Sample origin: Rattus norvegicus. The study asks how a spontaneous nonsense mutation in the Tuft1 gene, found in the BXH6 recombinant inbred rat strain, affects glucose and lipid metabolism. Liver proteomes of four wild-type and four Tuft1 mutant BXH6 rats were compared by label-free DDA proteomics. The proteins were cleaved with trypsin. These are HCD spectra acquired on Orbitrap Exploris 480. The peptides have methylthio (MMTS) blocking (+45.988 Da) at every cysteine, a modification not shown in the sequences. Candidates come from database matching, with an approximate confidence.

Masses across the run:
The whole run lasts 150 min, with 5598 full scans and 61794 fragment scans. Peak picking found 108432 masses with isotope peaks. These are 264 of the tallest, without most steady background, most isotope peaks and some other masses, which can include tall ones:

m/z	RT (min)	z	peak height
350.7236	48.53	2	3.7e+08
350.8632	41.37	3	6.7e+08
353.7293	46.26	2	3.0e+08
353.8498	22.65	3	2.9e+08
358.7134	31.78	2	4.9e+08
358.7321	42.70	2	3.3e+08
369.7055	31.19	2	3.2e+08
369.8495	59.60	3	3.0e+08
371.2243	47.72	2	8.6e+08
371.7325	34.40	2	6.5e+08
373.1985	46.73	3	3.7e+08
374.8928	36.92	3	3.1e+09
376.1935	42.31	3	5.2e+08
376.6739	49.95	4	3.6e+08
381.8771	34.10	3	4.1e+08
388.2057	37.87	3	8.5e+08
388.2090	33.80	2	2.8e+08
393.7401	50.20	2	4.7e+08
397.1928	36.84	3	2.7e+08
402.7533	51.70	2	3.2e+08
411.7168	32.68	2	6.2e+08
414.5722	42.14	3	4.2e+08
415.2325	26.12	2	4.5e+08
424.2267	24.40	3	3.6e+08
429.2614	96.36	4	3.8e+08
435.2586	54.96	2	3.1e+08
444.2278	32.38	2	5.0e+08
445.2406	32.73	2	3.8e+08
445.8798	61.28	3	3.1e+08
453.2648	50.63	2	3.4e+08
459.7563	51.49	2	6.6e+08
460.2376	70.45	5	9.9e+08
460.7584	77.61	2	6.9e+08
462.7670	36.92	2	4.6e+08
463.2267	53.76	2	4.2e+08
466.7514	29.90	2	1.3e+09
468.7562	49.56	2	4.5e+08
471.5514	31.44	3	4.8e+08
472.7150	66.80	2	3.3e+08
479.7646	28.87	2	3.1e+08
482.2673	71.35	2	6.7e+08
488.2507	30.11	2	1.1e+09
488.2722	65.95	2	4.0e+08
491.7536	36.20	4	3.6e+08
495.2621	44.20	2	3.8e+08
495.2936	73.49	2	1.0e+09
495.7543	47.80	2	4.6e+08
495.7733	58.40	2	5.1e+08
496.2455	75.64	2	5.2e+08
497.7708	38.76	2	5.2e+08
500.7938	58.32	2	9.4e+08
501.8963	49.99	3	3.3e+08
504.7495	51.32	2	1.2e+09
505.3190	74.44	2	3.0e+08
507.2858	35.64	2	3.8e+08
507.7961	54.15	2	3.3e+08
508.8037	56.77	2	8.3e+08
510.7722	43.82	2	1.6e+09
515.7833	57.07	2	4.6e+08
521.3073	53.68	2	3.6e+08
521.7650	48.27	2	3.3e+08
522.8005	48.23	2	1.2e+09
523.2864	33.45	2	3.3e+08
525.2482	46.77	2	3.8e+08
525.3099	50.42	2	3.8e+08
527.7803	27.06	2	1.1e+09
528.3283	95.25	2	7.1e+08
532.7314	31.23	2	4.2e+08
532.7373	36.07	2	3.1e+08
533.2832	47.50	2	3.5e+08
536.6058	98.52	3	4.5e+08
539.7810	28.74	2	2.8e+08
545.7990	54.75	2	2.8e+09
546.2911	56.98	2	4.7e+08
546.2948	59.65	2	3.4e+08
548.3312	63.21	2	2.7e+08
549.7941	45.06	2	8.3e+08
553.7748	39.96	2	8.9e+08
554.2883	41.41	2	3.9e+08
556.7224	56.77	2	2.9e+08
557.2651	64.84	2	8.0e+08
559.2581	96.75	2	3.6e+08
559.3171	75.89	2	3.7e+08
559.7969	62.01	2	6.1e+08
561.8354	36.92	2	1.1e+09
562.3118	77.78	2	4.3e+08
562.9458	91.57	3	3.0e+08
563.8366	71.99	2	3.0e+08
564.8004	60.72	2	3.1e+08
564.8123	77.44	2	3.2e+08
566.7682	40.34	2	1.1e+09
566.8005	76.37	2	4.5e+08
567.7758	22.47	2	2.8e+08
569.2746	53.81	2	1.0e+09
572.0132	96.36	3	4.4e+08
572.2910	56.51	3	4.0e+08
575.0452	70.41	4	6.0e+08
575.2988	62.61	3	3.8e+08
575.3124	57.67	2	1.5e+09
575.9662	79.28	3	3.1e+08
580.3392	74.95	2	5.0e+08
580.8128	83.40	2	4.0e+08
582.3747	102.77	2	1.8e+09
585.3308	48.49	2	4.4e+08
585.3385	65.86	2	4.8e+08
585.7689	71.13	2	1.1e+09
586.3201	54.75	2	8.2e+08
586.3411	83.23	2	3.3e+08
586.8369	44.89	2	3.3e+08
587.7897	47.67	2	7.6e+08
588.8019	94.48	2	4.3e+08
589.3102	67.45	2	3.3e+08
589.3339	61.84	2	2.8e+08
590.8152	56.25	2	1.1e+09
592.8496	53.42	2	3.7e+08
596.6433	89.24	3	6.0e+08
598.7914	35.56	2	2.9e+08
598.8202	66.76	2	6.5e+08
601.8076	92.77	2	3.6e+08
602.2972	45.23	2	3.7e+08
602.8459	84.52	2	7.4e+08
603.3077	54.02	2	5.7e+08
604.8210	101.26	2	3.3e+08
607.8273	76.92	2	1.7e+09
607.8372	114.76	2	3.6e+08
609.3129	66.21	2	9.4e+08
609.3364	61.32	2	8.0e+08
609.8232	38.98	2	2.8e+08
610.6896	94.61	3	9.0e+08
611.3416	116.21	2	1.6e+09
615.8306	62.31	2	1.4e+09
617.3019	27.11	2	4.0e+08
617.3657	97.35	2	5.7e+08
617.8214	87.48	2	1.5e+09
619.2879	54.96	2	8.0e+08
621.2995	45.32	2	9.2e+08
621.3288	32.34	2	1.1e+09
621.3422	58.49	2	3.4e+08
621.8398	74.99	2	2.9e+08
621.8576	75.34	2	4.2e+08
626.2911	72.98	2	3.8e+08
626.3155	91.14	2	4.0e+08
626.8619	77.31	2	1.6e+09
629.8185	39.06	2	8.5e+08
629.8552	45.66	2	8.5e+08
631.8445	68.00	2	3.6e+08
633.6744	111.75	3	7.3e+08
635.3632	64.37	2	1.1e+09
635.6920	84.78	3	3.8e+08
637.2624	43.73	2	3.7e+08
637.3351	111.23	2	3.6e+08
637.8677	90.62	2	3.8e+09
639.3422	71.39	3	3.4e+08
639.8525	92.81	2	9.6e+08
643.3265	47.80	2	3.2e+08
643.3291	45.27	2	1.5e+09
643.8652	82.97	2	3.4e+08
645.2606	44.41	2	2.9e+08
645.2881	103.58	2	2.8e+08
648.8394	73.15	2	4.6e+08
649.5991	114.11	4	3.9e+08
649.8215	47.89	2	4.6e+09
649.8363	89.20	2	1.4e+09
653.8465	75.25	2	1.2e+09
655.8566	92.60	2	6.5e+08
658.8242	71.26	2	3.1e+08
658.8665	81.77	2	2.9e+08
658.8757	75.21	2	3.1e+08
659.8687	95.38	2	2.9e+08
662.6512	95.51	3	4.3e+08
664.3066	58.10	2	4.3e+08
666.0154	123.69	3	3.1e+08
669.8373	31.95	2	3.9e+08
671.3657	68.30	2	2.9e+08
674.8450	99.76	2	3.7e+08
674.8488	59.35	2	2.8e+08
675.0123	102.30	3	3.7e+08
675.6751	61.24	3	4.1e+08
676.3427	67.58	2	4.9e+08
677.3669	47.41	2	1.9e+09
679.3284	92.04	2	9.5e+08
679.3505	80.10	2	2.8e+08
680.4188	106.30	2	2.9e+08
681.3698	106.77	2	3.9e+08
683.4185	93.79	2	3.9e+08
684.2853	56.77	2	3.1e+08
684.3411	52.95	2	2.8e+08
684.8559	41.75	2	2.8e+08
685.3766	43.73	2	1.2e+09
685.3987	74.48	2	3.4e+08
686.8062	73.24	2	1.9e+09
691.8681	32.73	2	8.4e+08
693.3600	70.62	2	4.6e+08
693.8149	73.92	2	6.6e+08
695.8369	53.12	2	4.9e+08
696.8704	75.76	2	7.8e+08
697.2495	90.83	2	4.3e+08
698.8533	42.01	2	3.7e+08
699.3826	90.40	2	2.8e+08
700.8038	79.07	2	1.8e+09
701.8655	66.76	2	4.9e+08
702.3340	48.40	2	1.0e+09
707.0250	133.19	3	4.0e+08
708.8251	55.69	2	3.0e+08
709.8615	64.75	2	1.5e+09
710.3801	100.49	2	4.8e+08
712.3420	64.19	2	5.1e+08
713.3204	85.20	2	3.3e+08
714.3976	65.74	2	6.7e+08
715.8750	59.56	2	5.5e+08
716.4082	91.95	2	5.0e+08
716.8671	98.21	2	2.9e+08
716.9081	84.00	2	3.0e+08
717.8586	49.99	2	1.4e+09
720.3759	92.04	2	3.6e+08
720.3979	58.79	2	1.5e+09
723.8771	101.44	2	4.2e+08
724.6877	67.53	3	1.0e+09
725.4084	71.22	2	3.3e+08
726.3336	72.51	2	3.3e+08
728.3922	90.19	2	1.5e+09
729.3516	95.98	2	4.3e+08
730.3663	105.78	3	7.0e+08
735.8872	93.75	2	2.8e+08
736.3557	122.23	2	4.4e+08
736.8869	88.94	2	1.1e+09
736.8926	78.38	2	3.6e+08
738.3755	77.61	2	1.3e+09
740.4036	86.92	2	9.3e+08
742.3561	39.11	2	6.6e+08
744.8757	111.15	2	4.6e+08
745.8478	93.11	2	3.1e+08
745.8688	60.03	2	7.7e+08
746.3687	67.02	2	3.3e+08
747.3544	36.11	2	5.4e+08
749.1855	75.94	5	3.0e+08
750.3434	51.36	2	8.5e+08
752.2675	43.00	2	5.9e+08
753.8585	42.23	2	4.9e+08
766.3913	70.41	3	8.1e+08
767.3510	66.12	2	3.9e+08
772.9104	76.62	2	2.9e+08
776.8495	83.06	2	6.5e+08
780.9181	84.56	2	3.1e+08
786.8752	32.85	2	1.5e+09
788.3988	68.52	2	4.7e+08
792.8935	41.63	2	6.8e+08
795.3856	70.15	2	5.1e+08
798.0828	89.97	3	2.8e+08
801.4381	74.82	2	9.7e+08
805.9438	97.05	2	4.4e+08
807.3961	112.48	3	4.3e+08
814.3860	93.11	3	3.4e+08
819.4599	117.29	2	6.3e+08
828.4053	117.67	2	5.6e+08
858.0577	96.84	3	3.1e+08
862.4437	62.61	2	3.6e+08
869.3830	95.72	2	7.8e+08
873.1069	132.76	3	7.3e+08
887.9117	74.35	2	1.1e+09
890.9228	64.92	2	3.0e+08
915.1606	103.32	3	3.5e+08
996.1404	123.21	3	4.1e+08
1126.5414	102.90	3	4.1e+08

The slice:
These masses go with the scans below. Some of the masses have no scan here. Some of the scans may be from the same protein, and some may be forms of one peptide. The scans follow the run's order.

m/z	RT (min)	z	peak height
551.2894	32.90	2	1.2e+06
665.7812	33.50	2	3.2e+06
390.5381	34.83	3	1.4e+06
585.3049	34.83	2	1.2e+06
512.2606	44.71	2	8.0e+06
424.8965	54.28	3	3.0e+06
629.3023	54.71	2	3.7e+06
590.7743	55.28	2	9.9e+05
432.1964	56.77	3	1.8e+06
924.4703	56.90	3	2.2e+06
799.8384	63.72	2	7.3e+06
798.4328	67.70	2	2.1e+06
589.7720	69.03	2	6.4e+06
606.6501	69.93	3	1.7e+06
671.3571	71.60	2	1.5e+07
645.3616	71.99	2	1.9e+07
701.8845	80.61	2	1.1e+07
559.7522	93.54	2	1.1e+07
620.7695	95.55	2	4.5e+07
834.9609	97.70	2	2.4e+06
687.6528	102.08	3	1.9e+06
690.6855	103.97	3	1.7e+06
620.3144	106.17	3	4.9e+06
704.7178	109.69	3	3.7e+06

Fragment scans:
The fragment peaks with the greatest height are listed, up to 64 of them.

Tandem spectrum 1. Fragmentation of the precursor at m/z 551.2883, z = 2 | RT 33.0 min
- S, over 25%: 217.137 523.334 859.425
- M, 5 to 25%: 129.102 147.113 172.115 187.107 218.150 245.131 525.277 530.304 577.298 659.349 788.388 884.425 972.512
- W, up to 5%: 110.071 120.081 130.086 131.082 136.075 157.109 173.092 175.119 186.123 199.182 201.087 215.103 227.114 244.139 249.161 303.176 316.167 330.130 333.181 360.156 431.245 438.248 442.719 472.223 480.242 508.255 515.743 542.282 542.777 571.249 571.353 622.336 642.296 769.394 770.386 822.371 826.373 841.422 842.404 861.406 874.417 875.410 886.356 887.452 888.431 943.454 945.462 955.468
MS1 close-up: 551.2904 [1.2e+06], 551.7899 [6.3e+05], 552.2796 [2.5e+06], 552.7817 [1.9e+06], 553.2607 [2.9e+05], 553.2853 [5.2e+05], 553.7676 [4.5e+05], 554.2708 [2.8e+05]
Proposed peptide: RPVGDPFDAK 0.99
Source protein: Retinaldehyde dehydrogenase 3 (Aldh1a3, Q8K4D8)
Ions assigned:
ion	m/z
b(5)	525.277
b(8)	884.425
y(2)	218.150
y(5)	577.298
y(1)	147.113
y(1)-18	129.102
y(1)-17	130.086
b(9)	955.468
b(7)	769.394
p-17^2	542.777
b(6)	622.336
b(8)^2	442.719
internal DPF	360.156
imm(F)	120.081
p-18^2	542.282
y(3)	333.181
b(5)-17	508.255
y(9)	945.462
y(4)	480.242

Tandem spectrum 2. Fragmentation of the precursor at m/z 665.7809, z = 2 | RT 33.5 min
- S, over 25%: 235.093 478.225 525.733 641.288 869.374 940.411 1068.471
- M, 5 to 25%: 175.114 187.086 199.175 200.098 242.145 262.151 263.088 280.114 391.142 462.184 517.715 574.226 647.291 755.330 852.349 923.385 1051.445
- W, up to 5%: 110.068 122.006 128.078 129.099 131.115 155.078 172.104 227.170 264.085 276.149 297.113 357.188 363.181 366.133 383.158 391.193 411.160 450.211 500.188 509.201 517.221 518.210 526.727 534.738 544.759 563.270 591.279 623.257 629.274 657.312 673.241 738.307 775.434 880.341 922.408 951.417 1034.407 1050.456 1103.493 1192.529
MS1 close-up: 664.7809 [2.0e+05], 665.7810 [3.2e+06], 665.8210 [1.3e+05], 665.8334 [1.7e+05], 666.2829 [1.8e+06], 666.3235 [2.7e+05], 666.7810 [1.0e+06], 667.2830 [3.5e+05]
Proposed peptide: CLQANNYSESR 0.99
Source protein: Cx9C motif-containing protein 4 (Cmc4, A6KNC3)
Ions assigned:
ion	m/z
y(8)	940.411
a(2)	235.093
y(7)	869.374
y(9)	1068.471
y(9)-18^2	525.733
y(4)	478.225
y(5)	641.288
y(9)-17	1051.445
b(2)	263.088
y(6)	755.330
b(3)	391.142
y(2)	262.151
y(8)-17	923.385
y(7)-17	852.349
b(4)	462.184
y(9)^2	534.738
y(3)	391.193
y(6)-17	738.307
y(9)-18	1050.456
b(6)-17	673.241
y(10)^2	591.279
y(8)-18	922.408

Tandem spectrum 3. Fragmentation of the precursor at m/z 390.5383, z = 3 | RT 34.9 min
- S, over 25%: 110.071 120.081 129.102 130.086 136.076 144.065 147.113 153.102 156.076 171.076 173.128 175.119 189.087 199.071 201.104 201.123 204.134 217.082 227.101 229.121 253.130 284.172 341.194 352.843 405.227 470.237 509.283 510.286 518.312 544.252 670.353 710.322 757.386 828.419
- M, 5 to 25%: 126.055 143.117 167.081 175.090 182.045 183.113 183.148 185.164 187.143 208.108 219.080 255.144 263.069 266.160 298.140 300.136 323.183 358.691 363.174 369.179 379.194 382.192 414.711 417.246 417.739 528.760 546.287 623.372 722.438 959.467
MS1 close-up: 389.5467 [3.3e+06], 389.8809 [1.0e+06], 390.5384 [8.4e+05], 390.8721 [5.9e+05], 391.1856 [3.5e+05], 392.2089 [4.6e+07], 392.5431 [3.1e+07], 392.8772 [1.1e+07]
Proposed peptide: LPMASSLEHGK 0.99
Source protein: Spectrin beta chain, non-erythrocytic 2 (Sptbn2, Q9QWN8)
Ions assigned:
ion	m/z
imm(H)	110.071
y(10)^3	352.843
y(1)	147.113
y(1)-18	129.102
y(8)	828.419
y(7)	757.386
y(1)-17	130.086
y(2)	204.134
y(3)	341.194
y(4)	470.237
y(6)	670.353
y(10)^2	528.760
y(3)-18	323.183
y(9)	959.467
y(7)^2	379.194
a(2)	183.148
y(8)^2	414.711
internal PMA	300.136

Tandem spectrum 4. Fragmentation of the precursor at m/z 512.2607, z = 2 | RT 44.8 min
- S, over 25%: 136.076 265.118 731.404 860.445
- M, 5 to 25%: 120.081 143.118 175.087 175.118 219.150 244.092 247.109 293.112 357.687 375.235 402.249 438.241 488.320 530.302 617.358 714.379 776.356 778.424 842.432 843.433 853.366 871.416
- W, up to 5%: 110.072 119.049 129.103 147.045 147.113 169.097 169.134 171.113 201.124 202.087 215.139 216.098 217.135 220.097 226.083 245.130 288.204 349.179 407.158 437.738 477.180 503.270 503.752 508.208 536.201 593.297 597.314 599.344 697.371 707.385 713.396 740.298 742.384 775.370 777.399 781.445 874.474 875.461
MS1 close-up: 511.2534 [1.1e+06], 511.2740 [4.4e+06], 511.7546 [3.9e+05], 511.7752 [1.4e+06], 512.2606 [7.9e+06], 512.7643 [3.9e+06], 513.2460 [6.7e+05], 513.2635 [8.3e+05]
Proposed peptide: YENELSLR 0.99
Source protein: Xanthine dehydrogenase/oxidase (Xdh, P22985)
Ions assigned:
ion	m/z
imm(Y)	136.076
y(6)	731.404
a(2)	265.118
y(7)	860.445
y(4)	488.320
b(2)	293.112
y(3)	375.235
y(5)	617.358
y(6)-17	714.379
y(1)	175.118
y(6)-17^2	357.687
y(7)-17	843.433
y(7)-18	842.432
internal EN	244.092
y(2)	288.204
b(3)	407.158
p-17^2	503.752
internal LS	201.124
y(6)-18	713.396
internal EN-28	216.098
y(5)-18	599.344
b(4)	536.201
internal EN-18	226.083

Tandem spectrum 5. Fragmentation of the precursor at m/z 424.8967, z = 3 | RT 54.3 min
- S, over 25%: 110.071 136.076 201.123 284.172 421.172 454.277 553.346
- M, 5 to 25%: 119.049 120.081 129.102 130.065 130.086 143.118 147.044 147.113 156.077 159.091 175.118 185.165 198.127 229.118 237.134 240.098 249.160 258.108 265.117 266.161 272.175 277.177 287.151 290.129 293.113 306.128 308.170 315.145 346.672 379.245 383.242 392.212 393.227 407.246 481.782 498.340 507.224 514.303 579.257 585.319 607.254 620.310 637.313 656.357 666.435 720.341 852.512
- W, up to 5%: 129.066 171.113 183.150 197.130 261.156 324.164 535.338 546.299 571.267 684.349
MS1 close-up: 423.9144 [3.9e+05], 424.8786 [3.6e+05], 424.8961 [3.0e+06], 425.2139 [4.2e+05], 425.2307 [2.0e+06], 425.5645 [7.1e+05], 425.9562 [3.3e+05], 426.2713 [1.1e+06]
Proposed peptide: YEQWIVAVHK 0.99
Source protein: RNA helicase (Rig1, A0A8I6GKW7)
Ions assigned:
ion	m/z
imm(Y)	136.076
y(5)	553.346
imm(H)	110.071
y(4)	454.277
b(3)	421.172
y(2)	284.172
b(4)	607.254
y(1)-18	129.102
y(2)-18	266.161
y(1)	147.113
a(2)	265.117
internal AVH	308.170
y(3)	383.242
imm(W)	159.091
b(2)	293.113
y(1)-17	130.086
a(4)	579.257
y(6)	666.435
internal VH	237.134
internal QW	315.145
y(5)^2	277.177
internal VA-28	143.118
internal QW-28	287.151
internal EQ	258.108
b(5)	720.341
y(7)	852.512
internal EQ-18	240.098
y(9)-18^2	546.299
internal VA	171.113

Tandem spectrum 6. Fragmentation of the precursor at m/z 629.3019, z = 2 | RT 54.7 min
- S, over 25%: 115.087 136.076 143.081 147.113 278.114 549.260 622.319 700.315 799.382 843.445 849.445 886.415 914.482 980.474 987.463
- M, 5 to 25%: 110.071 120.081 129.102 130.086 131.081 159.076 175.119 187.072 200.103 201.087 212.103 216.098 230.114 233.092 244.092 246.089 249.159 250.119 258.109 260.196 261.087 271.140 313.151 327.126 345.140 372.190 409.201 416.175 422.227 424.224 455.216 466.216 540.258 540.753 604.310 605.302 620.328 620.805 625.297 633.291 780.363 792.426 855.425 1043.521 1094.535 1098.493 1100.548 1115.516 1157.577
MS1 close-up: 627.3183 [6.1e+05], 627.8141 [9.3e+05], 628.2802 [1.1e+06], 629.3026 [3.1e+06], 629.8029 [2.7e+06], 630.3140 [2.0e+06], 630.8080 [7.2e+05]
Proposed peptide: AAQTSVAYGCIK 0.99
Source protein: Arginine--tRNA ligase, cytoplasmic (Rars1, P40329)
Ions assigned:
ion	m/z
imm(Y)	136.076
y(9)	987.463
y(6)	700.315
y(8)	886.415
y(10)-18^2	549.260
b(2)	143.081
y(7)	799.382
y(1)	147.113
a(2)	115.087
y(4)	466.216
y(1)-18	129.102
b(3)	271.140
y(10)-17	1098.493
y(1)-17	130.086
y(2)	260.196
y(10)	1115.516
b(4)	372.190

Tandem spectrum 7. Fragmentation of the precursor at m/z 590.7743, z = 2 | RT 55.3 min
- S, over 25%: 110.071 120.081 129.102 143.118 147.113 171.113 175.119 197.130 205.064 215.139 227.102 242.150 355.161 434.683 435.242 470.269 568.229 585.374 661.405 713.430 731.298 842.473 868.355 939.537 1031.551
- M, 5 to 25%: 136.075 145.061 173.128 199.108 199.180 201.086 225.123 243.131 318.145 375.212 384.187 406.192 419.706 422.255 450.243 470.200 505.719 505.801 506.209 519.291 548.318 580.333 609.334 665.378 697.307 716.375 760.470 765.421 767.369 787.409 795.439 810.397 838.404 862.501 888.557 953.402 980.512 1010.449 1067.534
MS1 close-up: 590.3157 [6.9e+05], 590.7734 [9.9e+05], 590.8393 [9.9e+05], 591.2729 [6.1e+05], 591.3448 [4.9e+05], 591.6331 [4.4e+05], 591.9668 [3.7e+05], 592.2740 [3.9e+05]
Proposed peptide: GLAAHYCFPR 0.99
Source protein: AP-3 complex subunit beta (Ap3b1, A0ABK0LIE5)
Ions assigned:
ion	m/z
b(2)	171.113
y(5)	731.298
a(2)	143.118
imm(F)	120.081
y(6)	868.355
y(6)^2	434.683
b(3)	242.150
imm(H)	110.071
y(1)	175.119
y(4)	568.229
imm(Y)	136.075
y(8)^2	505.719
y(7)^2	470.200
b(5)	450.243

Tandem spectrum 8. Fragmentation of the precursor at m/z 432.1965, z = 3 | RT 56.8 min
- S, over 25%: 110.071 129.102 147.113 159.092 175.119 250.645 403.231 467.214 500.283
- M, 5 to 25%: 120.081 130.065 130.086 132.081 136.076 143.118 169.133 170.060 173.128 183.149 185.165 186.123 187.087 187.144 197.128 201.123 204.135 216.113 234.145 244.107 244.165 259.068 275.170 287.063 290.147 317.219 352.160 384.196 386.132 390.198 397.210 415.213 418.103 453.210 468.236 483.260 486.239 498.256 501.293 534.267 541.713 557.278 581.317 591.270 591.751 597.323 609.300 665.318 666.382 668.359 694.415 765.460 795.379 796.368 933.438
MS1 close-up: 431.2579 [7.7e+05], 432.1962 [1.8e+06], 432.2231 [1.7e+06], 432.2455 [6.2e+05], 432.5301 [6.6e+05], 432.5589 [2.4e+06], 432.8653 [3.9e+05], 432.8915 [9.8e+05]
Proposed peptide: IVCHMFQDAGK 0.99
Source protein: Receptor (chemosensory) transporter protein 4 (Rtp4, A0ABK0KWB4)
Ions assigned:
ion	m/z
y(1)	147.113
imm(H)	110.071
y(1)-18	129.102
y(8)^2	467.214
imm(F)	120.081
y(7)	796.368
a(2)	185.165
y(1)-17	130.086
y(6)	665.318
y(4)-17^2	187.087
y(3)	275.170
y(9)^2	541.713
y(2)	204.135
internal VCH	386.132
internal CHM	418.103
y(4)	390.198
y(8)	933.438
y(2)-18	186.123
Apparently also in the isolation window: VDHTVGWPLDR, 3+, precursor 432.22. Ions: y(1) 175.119, y(2) 290.147, b(3) 352.160, y(3) 403.231, b(4) 453.210, y(4) 500.283, b(6) 609.300, b(7) 795.379

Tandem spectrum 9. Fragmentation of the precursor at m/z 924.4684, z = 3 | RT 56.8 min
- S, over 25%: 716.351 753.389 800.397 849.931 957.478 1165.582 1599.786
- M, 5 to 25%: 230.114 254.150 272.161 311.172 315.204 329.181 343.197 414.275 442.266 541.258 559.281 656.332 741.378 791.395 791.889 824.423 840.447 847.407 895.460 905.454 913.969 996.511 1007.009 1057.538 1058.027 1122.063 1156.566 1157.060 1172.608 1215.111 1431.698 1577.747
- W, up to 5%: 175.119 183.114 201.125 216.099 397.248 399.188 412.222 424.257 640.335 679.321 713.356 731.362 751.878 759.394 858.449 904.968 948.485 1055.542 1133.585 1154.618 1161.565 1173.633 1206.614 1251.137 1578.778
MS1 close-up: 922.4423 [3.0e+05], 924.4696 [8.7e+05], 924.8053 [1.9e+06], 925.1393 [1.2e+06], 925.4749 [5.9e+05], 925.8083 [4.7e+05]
Proposed peptide: LSAAVSETVSQVPAPSNHTAAPPPGTER 0.99
Source protein: Calpastatin (Cast, P27321)
Ions assigned:
ion	m/z
y(16)^2	800.397
y(7)	753.389
y(23)^2	1165.582
y(19)^2	957.478
y(16)	1599.786
y(14)^2	716.351
y(17)^2	849.931
b(4)	343.197
y(21)^2	1057.538
y(20)^2	1007.009
b(3)-18	254.150
internal SAAV	329.181
b(5)	442.266
y(22)^2	1122.063
y(23)-17^2	1157.060
y(14)	1431.698
y(24)^2	1215.111
b(3)	272.161
y(8)	824.423
y(9)	895.460
y(10)	996.511
b(8)-18	741.378
y(6)	656.332
y(16)-17^2	791.889
y(18)-17^2	905.454
a(4)	315.204
b(9)-18	840.447
y(16)-18^2	791.395
internal SAA	230.114
y(5)	559.281
b(12)	1172.608
y(23)-18^2	1156.566
y(18)^2	913.969
y(15)^2	751.878
internal SQVP	412.222
b(8)	759.394
b(2)	201.125
internal SQ	216.099
y(19)-18^2	948.485
b(5)-18	424.257
b(12)-18	1154.618
y(1)	175.119
y(24)-17^2	1206.614
b(11)-18	1055.542
b(2)-18	183.114
b(9)	858.449
b(7)-18	640.335
y(18)-18^2	904.968
y(11)	1133.585

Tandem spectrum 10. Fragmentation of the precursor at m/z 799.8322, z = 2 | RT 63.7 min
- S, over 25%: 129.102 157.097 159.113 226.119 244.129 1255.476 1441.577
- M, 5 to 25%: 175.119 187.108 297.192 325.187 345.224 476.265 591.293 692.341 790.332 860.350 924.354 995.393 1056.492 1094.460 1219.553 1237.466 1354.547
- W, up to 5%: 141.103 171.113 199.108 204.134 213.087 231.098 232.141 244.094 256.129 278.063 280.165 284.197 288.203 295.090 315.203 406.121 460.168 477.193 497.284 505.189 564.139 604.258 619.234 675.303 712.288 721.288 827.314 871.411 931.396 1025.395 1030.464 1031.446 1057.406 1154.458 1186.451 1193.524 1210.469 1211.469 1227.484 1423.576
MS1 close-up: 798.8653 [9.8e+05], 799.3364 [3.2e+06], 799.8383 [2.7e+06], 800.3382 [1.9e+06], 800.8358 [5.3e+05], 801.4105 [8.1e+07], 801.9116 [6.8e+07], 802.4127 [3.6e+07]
Proposed peptide: AGCQVVAPSDMM[+15.9949]DGR 0.55; else AGCQVVAPSDM[+15.9949]MDGR 0.35
The fragments leave the site open.
Source protein: Delta-aminolevulinic acid dehydratase (Alad, P06214)
Ions assigned under the best match:
ion	m/z
y(8)	924.354
y(1)	175.119
y(10)	1094.460
y(9)	995.393
y(8)-64	860.350
b(5)	505.189
y(10)-64	1030.464
b(4)	406.121
y(9)-64	931.396
b(3)	278.063
y(11)	1193.524
b(6)	604.258
y(2)	232.141
a(5)	477.193

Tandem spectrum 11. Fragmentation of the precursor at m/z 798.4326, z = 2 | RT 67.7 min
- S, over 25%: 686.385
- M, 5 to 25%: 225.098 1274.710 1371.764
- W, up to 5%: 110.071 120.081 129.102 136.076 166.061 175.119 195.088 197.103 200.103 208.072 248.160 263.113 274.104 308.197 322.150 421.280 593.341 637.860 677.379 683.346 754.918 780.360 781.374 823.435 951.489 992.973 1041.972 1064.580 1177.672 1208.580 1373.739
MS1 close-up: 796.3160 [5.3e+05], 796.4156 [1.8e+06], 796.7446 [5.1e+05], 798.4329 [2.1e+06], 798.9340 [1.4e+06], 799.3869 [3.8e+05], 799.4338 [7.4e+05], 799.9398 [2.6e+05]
Proposed peptide: SHPPLLQTEITGFR 0.99
Source protein: Receptor (chemosensory) transporter protein 4 (Rtp4, A0ABK0KWB4)
Ions assigned:
ion	m/z
y(12)^2	686.385
y(12)	1371.764
b(2)	225.098
y(11)	1274.710
y(11)^2	637.860
y(8)	951.489
a(2)	197.103
b(3)	322.150
y(9)	1064.580
imm(H)	110.071
y(1)	175.119
y(7)	823.435
y(12)-18^2	677.379
internal PPLL	421.280
y(5)	593.341
y(13)^2	754.918
internal PPL	308.197
imm(F)	120.081

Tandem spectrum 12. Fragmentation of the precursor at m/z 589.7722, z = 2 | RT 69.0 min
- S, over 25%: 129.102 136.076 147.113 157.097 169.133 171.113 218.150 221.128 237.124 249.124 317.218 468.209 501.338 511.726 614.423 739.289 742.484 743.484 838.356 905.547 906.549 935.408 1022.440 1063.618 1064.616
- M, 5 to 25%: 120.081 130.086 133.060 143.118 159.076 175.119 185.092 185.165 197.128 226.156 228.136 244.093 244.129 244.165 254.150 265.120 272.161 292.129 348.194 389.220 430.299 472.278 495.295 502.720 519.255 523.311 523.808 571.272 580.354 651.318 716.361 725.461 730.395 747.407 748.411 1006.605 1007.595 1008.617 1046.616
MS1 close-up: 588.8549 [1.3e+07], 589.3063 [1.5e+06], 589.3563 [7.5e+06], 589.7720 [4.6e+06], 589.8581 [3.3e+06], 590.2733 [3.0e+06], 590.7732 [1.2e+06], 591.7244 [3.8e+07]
Proposed peptide: GVSPVCAGWEK 0.99
Source protein: Cx9C motif-containing protein 4 (Cmc4, A6KNC3)
Ions assigned:
ion	m/z
a(2)	129.102
y(6)	739.289
b(2)	157.097
y(8)^2	468.209
y(8)	935.408
y(7)	838.356
y(1)	147.113
y(9)	1022.440
y(9)^2	511.726
b(3)	244.129
y(1)-17	130.086
y(4)	519.255
y(9)-18^2	502.720
Apparently also in the isolation window: IGTYQLAIVAK, 2+, precursor 588.85. Ions: b(2) 171.113, y(2) 218.150, b(3) 272.161, y(3) 317.218, y(4) 430.299, y(5) 501.338, y(6) 614.423, y(7) 742.484, b(7) 747.407, y(8) 905.547, y(10) 1063.618

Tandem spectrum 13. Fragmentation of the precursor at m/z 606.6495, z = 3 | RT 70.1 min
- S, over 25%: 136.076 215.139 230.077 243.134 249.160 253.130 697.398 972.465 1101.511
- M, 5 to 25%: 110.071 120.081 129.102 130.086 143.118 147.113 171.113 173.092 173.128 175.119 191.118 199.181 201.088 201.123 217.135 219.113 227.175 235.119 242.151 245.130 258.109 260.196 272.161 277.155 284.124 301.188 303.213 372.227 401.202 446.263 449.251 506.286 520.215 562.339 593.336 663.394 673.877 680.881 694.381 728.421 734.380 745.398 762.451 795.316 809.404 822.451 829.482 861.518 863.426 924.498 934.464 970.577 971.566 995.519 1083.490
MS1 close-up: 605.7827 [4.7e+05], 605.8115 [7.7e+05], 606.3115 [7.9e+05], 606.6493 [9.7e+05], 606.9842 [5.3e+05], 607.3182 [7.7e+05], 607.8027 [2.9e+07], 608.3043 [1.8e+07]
Proposed peptide: DNVEELEQVVYKPQK 0.99
Source protein: RNA helicase (Rig1, A0A8I6GKW7)
Ions assigned:
ion	m/z
imm(Y)	136.076
b(2)	230.077
y(1)	147.113
y(1)-18	129.102
y(6)	762.451
y(12)^2	745.398
y(3)	372.227
y(4)-17^2	242.151
y(11)^2	680.881
y(7)	861.518
y(1)-17	130.086

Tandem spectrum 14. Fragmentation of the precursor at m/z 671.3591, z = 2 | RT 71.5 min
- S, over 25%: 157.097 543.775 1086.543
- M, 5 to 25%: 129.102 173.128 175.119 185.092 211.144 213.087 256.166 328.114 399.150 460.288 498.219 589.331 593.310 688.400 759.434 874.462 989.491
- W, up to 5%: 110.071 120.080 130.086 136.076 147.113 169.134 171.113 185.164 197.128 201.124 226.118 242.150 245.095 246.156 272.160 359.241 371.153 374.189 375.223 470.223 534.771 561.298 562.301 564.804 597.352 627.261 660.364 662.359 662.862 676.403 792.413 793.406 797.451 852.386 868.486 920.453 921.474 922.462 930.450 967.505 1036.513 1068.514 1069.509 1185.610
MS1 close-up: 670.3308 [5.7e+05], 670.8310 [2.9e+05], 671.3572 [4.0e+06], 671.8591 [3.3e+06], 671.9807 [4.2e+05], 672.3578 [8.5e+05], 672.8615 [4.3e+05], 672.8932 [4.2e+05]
Proposed peptide: GVVPDDAVETLAR 0.99
Source protein: Calpastatin (Cast, P27321)
Ions assigned:
ion	m/z
y(10)	1086.543
y(10)^2	543.775
b(2)	157.097
y(8)	874.462
y(9)	989.491
y(5)	589.331
a(2)	129.102
y(6)	688.400
y(11)^2	593.310
y(7)	759.434
internal PDDA	399.150
b(3)	256.166
internal PDD	328.114
internal PD	213.087
y(4)	460.288
internal PDDAV	498.219
internal PD-28	185.092
y(1)	175.119
y(10)-18^2	534.771
y(2)	246.156
y(3)	359.241
y(11)	1185.610
y(10)-17	1069.509
internal PDDAVE	627.261
internal VP-28	169.134
internal VP	197.128
internal AV	171.113

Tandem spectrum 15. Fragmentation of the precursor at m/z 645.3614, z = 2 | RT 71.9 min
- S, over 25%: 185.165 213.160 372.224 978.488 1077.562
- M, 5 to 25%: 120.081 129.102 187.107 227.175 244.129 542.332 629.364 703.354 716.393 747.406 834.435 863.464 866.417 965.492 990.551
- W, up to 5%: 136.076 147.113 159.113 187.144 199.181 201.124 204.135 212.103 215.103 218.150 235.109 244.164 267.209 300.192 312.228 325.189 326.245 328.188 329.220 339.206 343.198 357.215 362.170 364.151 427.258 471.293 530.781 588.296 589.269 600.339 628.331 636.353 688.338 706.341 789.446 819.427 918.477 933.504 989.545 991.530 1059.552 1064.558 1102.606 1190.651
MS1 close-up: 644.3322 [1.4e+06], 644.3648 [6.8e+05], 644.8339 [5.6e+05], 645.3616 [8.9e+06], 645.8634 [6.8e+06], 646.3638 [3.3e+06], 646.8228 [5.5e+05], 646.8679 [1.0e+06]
Proposed peptide: VLSGVSFEVPAGK 0.99
Source protein: Iron-sulfur clusters transporter ABCB7, mitochondrial (Abcb7, Q704E8)
Ions assigned:
ion	m/z
a(2)	185.165
y(11)	1077.562
b(2)	213.160
y(4)	372.224
y(8)	834.435
imm(F)	120.081
y(7)	747.406
y(1)-18	129.102
y(2)-17	187.107
internal SGV	244.129
y(2)	204.135
y(1)	147.113
b(3)	300.192
internal VPAG	325.189
y(6)	600.339
y(5)	471.293
b(4)	357.215
p-18^2	636.353
y(12)	1190.651
y(9)	933.504
b(4)-18	339.206
a(4)	329.220
b(8)	819.427
y(11)-18	1059.552
internal SFE	364.151
internal SF	235.109
internal LS	201.124

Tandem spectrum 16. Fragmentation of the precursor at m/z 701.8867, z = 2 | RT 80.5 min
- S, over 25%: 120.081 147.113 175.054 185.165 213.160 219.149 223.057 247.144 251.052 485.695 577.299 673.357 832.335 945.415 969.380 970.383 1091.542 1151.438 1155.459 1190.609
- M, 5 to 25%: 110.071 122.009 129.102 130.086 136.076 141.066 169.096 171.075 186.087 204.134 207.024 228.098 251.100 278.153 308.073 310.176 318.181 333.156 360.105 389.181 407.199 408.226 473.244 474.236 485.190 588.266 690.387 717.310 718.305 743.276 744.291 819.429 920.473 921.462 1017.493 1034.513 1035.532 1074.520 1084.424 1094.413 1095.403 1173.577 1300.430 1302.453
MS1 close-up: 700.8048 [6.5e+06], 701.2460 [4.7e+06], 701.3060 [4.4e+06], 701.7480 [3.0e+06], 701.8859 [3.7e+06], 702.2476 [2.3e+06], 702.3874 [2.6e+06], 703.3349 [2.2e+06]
Proposed peptide: LVVGNTEIGIEMK 0.99
Source protein: Xanthine dehydrogenase/oxidase (Xdh, P22985)
Ions assigned:
ion	m/z
a(2)	185.165
b(2)	213.160
y(11)	1190.609
y(10)	1091.542
y(6)-17	673.357
y(5)	577.299
y(1)	147.113
y(6)	690.387
y(9)	1034.513
y(8)	920.473
y(7)	819.429
y(1)-18	129.102
y(1)-17	130.086
y(3)	407.199
y(10)-17	1074.520
y(2)	278.153
y(11)-17	1173.577
y(9)-17	1017.493
y(3)-18	389.181
Apparently also in the isolation window: TCGCLDEDYYK, 2+, precursor 701.25. Ions: b(2) 251.052, b(3) 308.073, y(2) 310.176, y(4) 588.266, y(5) 717.310, y(6) 832.335, y(7) 945.415, y(8) 1094.413, y(9) 1151.438, y(10) 1300.430

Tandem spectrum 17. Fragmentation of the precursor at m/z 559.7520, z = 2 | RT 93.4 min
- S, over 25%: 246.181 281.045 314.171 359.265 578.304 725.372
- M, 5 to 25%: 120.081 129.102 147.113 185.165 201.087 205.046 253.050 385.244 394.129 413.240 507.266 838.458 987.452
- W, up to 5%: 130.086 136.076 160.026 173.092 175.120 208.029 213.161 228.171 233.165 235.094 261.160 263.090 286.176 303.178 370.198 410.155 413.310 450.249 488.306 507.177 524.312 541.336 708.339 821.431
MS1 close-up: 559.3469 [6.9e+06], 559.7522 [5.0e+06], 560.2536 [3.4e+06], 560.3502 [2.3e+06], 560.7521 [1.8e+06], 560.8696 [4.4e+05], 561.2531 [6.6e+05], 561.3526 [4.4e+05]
Proposed peptide: MCLFAGFQR 0.99
Source protein: Heterogeneous nuclear ribonucleoprotein U (Hnrnpu, Q6IMY8)
Ions assigned:
ion	m/z
y(6)	725.372
y(5)	578.304
b(2)	281.045
y(7)	838.458
y(4)	507.266
a(2)	253.050
y(8)	987.452
b(3)	394.129
imm(F)	120.081
y(1)	175.120
y(7)-17	821.431
y(3)	450.249
y(2)	303.178
internal CLF	410.155

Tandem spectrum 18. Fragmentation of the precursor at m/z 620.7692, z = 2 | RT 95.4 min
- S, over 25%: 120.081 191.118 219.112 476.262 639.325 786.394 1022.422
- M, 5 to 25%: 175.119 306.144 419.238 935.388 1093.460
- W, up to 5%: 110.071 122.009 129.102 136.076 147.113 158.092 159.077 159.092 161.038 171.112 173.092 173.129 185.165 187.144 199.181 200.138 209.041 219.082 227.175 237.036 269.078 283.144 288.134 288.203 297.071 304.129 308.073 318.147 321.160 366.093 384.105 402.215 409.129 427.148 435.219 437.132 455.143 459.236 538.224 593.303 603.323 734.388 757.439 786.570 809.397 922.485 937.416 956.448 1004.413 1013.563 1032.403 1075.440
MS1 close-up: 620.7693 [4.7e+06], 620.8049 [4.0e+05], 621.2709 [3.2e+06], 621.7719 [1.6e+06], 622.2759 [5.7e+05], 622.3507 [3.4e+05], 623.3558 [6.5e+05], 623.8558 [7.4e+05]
Proposed peptide: FASCFYGPFR 0.99
Source protein: Delta-aminolevulinic acid dehydratase (Alad, P06214)
Ions assigned:
ion	m/z
imm(F)	120.081
y(8)	1022.422
a(2)	191.118
y(5)	639.325
b(2)	219.112
y(4)	476.262
y(6)	786.394
y(7)	935.388
y(9)	1093.460
y(1)	175.119
b(3)	306.144
y(3)	419.238
y(4)-17	459.236
b(3)-18	288.134
imm(Y)	136.076
internal SCF	384.105
internal SC	237.036
internal SC-28	209.041
y(3)-17	402.215
internal CF-28	269.078
y(8)-18	1004.413
b(4)-18	437.132
internal AS	159.077
a(4)	427.148
internal YGP	318.147
internal SCF-18	366.093
internal ASC	308.073
internal CF	297.071
b(4)	455.143
y(9)-18	1075.440
y(9)-18^2	538.224
y(1)-17	158.092

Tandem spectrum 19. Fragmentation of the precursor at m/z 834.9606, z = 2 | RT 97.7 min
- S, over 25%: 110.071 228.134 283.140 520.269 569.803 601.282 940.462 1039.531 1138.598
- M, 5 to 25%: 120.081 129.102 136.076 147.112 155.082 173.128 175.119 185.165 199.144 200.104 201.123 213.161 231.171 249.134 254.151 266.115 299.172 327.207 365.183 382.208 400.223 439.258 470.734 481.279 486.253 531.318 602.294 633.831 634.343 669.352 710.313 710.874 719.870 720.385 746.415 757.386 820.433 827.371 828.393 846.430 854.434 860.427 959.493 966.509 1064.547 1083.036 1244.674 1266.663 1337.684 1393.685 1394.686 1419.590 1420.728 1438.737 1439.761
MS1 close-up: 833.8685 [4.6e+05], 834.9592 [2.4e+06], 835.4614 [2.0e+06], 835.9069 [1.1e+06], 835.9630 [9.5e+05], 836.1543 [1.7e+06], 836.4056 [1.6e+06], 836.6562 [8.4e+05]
Proposed peptide: KDIEDPEIVVQATVL 0.99
Source protein: Pyridoxal kinase (Pdxk, O35331)
Ions assigned:
ion	m/z
b(9)	1039.531
b(10)	1138.598
b(8)	940.462
b(9)^2	520.269
b(10)^2	569.803
b(5)	601.282
internal VQ	228.134
b(13)-18	1420.728
internal TV	201.123
b(12)^2	669.352
y(2)	231.171
b(11)^2	633.831
b(7)	827.371
b(11)	1266.663
b(8)^2	470.734
internal TV-28	173.128
b(13)-18^2	710.874
b(12)	1337.684
b(13)^2	719.870
b(13)	1438.737
internal QA	200.104
internal VQA	299.172
b(4)	486.253
y(2)-18	213.161
y(5)	531.318
internal PEIV	439.258
internal VV	199.144

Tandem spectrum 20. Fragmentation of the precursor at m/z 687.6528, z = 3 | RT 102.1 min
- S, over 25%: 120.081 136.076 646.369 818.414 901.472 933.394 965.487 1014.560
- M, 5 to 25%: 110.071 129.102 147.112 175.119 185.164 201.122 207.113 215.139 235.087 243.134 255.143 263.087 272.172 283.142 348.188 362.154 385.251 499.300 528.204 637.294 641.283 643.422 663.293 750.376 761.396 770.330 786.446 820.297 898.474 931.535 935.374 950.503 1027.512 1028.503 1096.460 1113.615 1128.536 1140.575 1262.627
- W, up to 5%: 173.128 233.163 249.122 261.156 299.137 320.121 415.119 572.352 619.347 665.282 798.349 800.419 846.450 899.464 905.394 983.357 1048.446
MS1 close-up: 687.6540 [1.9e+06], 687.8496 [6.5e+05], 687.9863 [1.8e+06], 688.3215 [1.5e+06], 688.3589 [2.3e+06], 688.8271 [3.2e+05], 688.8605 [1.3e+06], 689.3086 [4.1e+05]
Proposed peptide: ICHQIEYYFGDFNLPR 0.99
Source protein: Lupus La protein homolog (Ssb, P38656)
Ions assigned:
ion	m/z
imm(Y)	136.076
imm(F)	120.081
y(7)	818.414
y(8)	965.487
b(7)	933.394
y(5)	646.369
b(2)	263.087
b(6)	770.330
b(8)	1096.460
y(2)	272.172
y(6)	761.396
y(4)	499.300
b(4)	528.204
internal IE-28	215.139
internal IE	243.134
y(1)	175.119
imm(H)	110.071
y(10)-18^2	637.294
b(5)	641.283
y(9)	1128.536
y(2)-17	255.143
y(3)	385.251
y(7)-18	800.419
a(7)	905.394
internal CHQ	415.119

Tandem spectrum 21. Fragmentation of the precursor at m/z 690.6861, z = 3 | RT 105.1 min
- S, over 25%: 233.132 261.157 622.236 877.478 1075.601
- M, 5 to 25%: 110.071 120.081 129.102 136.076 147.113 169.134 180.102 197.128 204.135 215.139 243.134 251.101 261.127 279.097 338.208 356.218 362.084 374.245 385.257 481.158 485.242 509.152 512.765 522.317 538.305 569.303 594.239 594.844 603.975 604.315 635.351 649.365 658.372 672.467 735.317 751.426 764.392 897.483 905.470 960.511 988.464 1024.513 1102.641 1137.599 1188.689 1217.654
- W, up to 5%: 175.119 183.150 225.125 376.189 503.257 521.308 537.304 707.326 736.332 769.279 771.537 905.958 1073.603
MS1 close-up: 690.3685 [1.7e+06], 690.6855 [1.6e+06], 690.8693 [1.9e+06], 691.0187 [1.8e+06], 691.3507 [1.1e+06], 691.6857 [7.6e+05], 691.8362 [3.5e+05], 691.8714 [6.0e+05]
Proposed peptide: M[+15.9949]IPCDFLIPVQTQHPIR 0.99
Source protein: Glucose-6-phosphate isomerase (Gpi, Q6P6V0)
Ions assigned:
ion	m/z
y(9)	1075.601
a(2)	233.132
internal PCDFL	622.236
y(9)^2	538.305
b(2)	261.127
imm(F)	120.081
internal PCD	362.084
internal PCDF	509.152
internal PCDFLI	735.317
y(10)	1188.689
b(2)-64	197.128
y(15)^3 M+1	604.315
y(6)	751.426
y(3)	385.257
internal FLI	374.245
imm(H)	110.071
y(15)^2	905.470
y(15)^3	603.975
y(10)^2	594.844
y(4)	522.317
y(1)	175.119
b(6)	769.279
internal DFL	376.189
Apparently also in the isolation window: ELLM[+15.9949]LENFIGGK, 2+, precursor 690.37. Ions: y(1) 147.113, y(2) 204.135, b(2) 243.134, y(3) 261.157, b(3) 356.218, b(4) 503.257, y(5) 521.308, y(6) 635.351, y(7) 764.392, y(8) 877.478, y(9) 1024.513, y(10) 1137.599

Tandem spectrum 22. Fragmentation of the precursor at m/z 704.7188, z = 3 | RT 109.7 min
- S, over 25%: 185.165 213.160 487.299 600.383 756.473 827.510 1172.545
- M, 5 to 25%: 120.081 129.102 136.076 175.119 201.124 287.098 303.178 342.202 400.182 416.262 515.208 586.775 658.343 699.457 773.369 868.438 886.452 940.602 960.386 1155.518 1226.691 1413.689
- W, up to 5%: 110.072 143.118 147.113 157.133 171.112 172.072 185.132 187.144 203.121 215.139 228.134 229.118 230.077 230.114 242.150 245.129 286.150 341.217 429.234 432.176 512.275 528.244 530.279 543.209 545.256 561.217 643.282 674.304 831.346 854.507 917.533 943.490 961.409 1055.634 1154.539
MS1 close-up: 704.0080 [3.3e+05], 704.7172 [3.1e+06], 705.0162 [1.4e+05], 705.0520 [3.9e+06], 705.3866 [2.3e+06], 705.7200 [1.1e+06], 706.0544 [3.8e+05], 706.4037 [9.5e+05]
Proposed peptide: VIESTQDLGNDLAGVLALQR 0.99
Source protein: Spectrin beta chain, non-erythrocytic 2 (Sptbn2, Q9QWN8)
Ions assigned:
ion	m/z
y(7)	756.473
y(8)	827.510
y(5)	600.383
y(4)	487.299
b(11)	1172.545
a(2)	185.165
b(2)	213.160
b(7)	773.369
y(3)	416.262
b(8)	886.452
y(1)	175.119
internal GND	287.098
y(6)	699.457
y(2)	303.178
b(6)	658.343
y(9)	940.602
b(3)	342.202
internal DL-28	201.124
y(12)	1226.691
b(8)-18	868.438
internal DLGN	400.182
b(14)	1413.689
b(11)-17	1155.518
internal DL	229.118
internal LG-28	143.118
b(5)-18	512.275
b(11)-18	1154.539
internal AGV	228.134
internal LG	171.112
b(4)	429.234
internal ND	230.077
internal LQ	242.150
internal TQ	230.114
internal STQD	432.176
internal GN	172.072
y(2)-17	286.150
b(5)	530.279
internal LAGV	341.217

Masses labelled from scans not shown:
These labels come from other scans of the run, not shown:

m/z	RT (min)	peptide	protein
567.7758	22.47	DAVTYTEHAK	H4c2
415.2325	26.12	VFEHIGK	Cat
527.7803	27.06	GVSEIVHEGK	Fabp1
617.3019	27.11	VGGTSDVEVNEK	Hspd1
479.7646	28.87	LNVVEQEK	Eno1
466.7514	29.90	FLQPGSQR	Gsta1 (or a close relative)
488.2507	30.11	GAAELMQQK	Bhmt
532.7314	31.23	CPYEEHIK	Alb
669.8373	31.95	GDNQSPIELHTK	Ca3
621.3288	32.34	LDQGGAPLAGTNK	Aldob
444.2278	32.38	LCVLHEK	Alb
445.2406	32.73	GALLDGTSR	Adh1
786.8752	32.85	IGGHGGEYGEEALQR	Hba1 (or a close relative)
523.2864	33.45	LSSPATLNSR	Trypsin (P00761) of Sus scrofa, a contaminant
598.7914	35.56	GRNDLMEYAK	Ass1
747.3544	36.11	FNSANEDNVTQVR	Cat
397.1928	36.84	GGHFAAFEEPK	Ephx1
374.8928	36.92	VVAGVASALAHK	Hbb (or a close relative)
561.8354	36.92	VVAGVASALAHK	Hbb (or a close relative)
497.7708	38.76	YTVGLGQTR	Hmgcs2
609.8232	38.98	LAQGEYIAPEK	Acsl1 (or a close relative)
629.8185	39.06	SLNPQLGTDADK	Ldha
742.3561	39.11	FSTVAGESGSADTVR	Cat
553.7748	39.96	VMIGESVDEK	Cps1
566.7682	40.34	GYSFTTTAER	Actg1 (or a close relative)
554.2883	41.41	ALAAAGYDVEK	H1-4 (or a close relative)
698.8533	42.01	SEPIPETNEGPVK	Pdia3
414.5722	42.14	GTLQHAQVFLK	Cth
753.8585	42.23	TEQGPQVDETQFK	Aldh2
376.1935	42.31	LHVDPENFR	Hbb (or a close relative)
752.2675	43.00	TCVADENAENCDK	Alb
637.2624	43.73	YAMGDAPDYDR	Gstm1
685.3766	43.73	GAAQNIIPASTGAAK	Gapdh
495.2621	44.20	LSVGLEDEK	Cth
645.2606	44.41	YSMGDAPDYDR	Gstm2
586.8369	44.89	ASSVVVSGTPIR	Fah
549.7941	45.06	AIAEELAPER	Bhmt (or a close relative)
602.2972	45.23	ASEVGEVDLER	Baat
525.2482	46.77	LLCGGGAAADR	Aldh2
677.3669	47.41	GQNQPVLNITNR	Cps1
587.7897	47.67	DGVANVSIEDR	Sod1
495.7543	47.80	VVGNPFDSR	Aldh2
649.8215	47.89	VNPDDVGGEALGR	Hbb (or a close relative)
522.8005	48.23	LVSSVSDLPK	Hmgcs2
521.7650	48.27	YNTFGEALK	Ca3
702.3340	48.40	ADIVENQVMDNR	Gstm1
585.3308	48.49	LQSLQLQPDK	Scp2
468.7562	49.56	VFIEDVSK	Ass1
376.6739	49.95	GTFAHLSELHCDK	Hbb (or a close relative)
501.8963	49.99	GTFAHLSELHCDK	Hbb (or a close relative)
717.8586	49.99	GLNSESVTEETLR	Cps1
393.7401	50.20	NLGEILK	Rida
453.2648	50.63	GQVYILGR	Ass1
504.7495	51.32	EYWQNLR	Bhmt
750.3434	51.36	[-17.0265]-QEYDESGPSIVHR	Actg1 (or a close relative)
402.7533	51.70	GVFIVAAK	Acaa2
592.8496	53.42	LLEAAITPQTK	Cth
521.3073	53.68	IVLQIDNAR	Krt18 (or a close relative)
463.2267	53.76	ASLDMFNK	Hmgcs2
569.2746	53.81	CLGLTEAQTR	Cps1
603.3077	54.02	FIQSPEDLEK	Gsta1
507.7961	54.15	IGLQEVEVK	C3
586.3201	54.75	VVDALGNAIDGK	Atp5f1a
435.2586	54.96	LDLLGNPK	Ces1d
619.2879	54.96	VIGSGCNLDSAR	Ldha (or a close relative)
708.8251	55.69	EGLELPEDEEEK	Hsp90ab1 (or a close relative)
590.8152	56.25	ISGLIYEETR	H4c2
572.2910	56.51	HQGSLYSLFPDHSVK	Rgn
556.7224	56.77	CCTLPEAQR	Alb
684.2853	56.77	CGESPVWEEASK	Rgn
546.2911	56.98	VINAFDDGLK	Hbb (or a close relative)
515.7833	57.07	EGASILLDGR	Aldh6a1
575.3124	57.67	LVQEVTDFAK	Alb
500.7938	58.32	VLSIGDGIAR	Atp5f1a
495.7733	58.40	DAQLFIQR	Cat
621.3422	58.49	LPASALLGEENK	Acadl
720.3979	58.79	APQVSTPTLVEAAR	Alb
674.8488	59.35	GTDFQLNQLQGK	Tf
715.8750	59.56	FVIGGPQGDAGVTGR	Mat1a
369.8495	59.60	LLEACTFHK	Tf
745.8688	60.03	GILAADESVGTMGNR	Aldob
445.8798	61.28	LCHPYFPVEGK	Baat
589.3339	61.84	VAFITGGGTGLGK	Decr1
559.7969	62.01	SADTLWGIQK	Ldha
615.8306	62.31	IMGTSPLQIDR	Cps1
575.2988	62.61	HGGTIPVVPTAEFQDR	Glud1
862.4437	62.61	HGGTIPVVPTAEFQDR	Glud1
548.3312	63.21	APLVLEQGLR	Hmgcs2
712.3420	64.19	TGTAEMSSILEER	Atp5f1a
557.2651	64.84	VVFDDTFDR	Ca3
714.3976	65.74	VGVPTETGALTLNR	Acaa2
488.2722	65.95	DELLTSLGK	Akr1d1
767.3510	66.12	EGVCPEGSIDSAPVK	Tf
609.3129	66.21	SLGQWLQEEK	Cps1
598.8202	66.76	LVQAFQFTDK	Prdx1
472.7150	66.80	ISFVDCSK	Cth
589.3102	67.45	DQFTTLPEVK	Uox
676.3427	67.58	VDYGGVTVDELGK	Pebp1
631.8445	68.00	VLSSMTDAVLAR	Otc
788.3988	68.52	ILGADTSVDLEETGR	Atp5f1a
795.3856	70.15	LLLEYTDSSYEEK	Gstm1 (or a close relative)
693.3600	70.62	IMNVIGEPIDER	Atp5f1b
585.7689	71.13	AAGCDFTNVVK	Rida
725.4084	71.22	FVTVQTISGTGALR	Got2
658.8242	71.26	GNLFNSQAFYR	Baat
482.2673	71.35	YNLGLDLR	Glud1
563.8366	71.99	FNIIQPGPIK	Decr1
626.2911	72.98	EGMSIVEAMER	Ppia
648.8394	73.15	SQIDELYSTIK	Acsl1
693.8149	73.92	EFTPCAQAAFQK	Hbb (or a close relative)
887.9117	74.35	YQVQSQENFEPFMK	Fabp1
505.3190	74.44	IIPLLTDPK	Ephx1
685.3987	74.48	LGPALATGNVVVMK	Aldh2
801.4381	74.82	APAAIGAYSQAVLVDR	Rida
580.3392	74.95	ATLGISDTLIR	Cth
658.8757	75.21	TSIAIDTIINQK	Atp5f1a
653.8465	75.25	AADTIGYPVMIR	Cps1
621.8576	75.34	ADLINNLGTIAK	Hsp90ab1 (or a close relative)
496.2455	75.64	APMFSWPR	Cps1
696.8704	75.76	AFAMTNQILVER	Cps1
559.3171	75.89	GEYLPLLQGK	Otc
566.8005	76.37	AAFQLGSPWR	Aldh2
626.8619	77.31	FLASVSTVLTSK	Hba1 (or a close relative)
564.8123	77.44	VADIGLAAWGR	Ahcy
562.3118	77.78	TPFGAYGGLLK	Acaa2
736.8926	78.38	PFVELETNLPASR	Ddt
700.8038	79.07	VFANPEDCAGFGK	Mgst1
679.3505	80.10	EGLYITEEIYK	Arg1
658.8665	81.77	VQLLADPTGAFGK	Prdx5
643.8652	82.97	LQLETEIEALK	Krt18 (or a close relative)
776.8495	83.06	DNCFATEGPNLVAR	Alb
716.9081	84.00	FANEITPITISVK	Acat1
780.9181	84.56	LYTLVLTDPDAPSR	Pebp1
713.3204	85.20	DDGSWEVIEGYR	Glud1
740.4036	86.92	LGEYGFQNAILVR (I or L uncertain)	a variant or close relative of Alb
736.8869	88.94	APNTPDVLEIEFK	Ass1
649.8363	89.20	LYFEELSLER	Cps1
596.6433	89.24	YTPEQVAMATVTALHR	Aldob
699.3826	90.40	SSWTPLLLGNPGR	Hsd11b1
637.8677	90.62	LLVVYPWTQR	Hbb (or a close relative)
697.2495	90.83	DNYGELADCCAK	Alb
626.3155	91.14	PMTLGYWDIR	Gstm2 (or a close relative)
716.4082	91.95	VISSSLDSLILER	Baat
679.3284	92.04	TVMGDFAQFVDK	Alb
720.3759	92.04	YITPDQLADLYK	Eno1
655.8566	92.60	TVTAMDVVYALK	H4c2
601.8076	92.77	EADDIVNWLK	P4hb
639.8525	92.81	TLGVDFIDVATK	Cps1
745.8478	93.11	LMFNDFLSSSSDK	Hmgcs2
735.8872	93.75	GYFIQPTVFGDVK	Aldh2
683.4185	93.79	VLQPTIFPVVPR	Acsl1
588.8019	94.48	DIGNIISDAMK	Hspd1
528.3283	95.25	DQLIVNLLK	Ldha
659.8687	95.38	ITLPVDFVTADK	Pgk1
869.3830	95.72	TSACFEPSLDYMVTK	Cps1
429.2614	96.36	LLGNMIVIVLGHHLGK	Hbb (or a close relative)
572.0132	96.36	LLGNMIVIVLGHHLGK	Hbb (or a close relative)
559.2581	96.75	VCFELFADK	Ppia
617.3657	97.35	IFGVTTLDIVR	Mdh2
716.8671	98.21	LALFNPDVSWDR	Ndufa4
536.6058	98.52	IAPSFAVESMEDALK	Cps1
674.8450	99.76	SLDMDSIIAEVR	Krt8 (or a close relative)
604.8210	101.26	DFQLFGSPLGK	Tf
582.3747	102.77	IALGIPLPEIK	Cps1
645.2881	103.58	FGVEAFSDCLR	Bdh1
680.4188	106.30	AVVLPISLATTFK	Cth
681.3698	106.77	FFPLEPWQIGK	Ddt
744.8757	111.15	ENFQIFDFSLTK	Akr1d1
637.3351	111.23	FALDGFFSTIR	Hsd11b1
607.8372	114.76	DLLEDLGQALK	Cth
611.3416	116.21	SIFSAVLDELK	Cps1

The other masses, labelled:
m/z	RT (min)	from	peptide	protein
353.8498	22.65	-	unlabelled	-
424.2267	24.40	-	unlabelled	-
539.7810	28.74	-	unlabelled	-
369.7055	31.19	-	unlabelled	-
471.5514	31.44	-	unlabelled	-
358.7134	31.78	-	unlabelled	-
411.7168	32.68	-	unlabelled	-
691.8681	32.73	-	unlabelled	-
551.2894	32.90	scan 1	RPVGDPFDAK	Aldh1a3
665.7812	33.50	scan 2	CLQANNYSESR	Cmc4
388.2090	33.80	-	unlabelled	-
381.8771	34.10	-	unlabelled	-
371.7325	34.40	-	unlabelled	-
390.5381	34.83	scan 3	LPMASSLEHGK	Sptbn2
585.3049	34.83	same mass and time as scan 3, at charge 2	LPMASSLEHGK	Sptbn2
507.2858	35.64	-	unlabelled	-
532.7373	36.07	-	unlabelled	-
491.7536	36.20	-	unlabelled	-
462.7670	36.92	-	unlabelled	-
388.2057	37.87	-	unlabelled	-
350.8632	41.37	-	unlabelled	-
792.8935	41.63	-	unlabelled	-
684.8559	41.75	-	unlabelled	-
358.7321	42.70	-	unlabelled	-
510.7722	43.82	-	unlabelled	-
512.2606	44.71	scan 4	YENELSLR	Xdh
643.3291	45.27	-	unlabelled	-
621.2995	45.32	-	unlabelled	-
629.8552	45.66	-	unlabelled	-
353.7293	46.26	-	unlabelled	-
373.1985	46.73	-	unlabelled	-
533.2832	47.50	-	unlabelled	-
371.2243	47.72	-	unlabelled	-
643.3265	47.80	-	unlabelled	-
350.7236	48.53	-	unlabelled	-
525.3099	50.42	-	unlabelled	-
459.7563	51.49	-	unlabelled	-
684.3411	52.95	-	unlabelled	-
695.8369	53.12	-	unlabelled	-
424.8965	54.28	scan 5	YEQWIVAVHK	Rig1
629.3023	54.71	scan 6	AAQTSVAYGCIK	Rars1
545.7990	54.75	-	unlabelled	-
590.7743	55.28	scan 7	GLAAHYCFPR	Ap3b1
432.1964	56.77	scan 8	IVCHMFQDAGK	Rtp4
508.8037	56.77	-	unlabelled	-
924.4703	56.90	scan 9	LSAAVSETVSQVPAPSNHTAAPPPGTER	Cast
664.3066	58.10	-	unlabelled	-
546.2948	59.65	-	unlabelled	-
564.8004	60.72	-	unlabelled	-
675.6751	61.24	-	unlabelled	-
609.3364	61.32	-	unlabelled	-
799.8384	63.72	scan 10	AGCQVVAPSDMM[+15.9949]DGR (site uncertain)	Alad
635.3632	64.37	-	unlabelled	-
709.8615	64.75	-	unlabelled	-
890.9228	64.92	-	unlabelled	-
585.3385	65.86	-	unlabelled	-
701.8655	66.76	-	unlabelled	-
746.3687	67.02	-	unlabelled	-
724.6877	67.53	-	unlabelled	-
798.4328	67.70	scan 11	SHPPLLQTEITGFR	Rtp4
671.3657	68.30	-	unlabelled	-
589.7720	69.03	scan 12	GVSPVCAGWEK	Cmc4
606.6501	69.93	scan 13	DNVEELEQVVYKPQK	Rig1
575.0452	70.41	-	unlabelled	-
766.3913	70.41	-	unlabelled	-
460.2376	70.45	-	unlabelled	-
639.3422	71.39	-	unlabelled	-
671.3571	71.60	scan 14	GVVPDDAVETLAR	Cast
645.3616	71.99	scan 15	VLSGVSFEVPAGK	Abcb7
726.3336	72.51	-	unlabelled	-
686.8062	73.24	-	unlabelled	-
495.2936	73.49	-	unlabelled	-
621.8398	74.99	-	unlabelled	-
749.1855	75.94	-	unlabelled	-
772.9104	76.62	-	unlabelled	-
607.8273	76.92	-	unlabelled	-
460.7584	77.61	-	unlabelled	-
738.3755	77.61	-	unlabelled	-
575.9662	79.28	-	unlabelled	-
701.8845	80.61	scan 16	LVVGNTEIGIEMK	Xdh
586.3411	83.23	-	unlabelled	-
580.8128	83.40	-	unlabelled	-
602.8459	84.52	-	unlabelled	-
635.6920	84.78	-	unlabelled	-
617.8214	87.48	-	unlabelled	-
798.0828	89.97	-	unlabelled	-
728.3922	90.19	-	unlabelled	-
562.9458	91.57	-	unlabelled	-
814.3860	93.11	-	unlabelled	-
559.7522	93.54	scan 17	MCLFAGFQR	Hnrnpu
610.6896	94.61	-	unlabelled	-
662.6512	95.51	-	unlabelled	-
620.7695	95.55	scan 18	FASCFYGPFR	Alad
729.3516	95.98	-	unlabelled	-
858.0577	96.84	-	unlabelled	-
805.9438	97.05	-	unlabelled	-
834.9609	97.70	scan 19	KDIEDPEIVVQATVL	Pdxk
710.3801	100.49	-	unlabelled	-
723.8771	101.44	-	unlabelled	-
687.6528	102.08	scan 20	ICHQIEYYFGDFNLPR	Ssb
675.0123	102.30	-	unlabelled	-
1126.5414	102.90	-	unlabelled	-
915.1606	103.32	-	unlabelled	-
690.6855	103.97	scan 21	M[+15.9949]IPCDFLIPVQTQHPIR	Gpi
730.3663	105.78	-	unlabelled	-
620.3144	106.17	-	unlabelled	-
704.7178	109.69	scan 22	VIESTQDLGNDLAGVLALQR	Sptbn2
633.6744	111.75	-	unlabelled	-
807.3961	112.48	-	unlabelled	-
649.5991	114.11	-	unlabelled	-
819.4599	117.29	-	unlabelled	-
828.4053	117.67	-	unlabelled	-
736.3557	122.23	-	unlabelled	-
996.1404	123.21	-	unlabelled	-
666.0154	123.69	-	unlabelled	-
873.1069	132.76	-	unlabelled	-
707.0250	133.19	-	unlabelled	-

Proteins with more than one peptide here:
- Scans 2 and 12: 2 peptides of Cx9C motif-containing protein 4 (Cmc4, A6KNC3). These scans cover residues 17-27 and 45-55 of its 68 residues.
- Scans 3 and 22: 2 peptides of Spectrin beta chain, non-erythrocytic 2 (Sptbn2, Q9QWN8). These scans cover residues 980-999 and 1508-1518 of its 2388 residues.
- Scans 4 and 16: 2 peptides of Xanthine dehydrogenase/oxidase (Xdh, P22985). These scans cover residues 256-268 and 599-606 of its 1331 residues.
- Scans 5 and 13: 2 peptides of RNA helicase (Rig1, A0A8I6GKW7). These scans cover residues 445-459 and 510-519 of its 926 residues.
- Scans 8 and 11: 2 peptides of Receptor (chemosensory) transporter protein 4 (Rtp4, A0ABK0KWB4). These scans cover residues 71-81 and 198-211 of its 245 residues.
- Scans 9 and 14: 2 peptides of Calpastatin (Cast, P27321). These scans cover residues 432-444 and 540-567 of its 713 residues.
- Scans 10 and 18: 2 peptides of Delta-aminolevulinic acid dehydratase (Alad, P06214). These scans cover residues 160-174 and 200-209 of its 330 residues.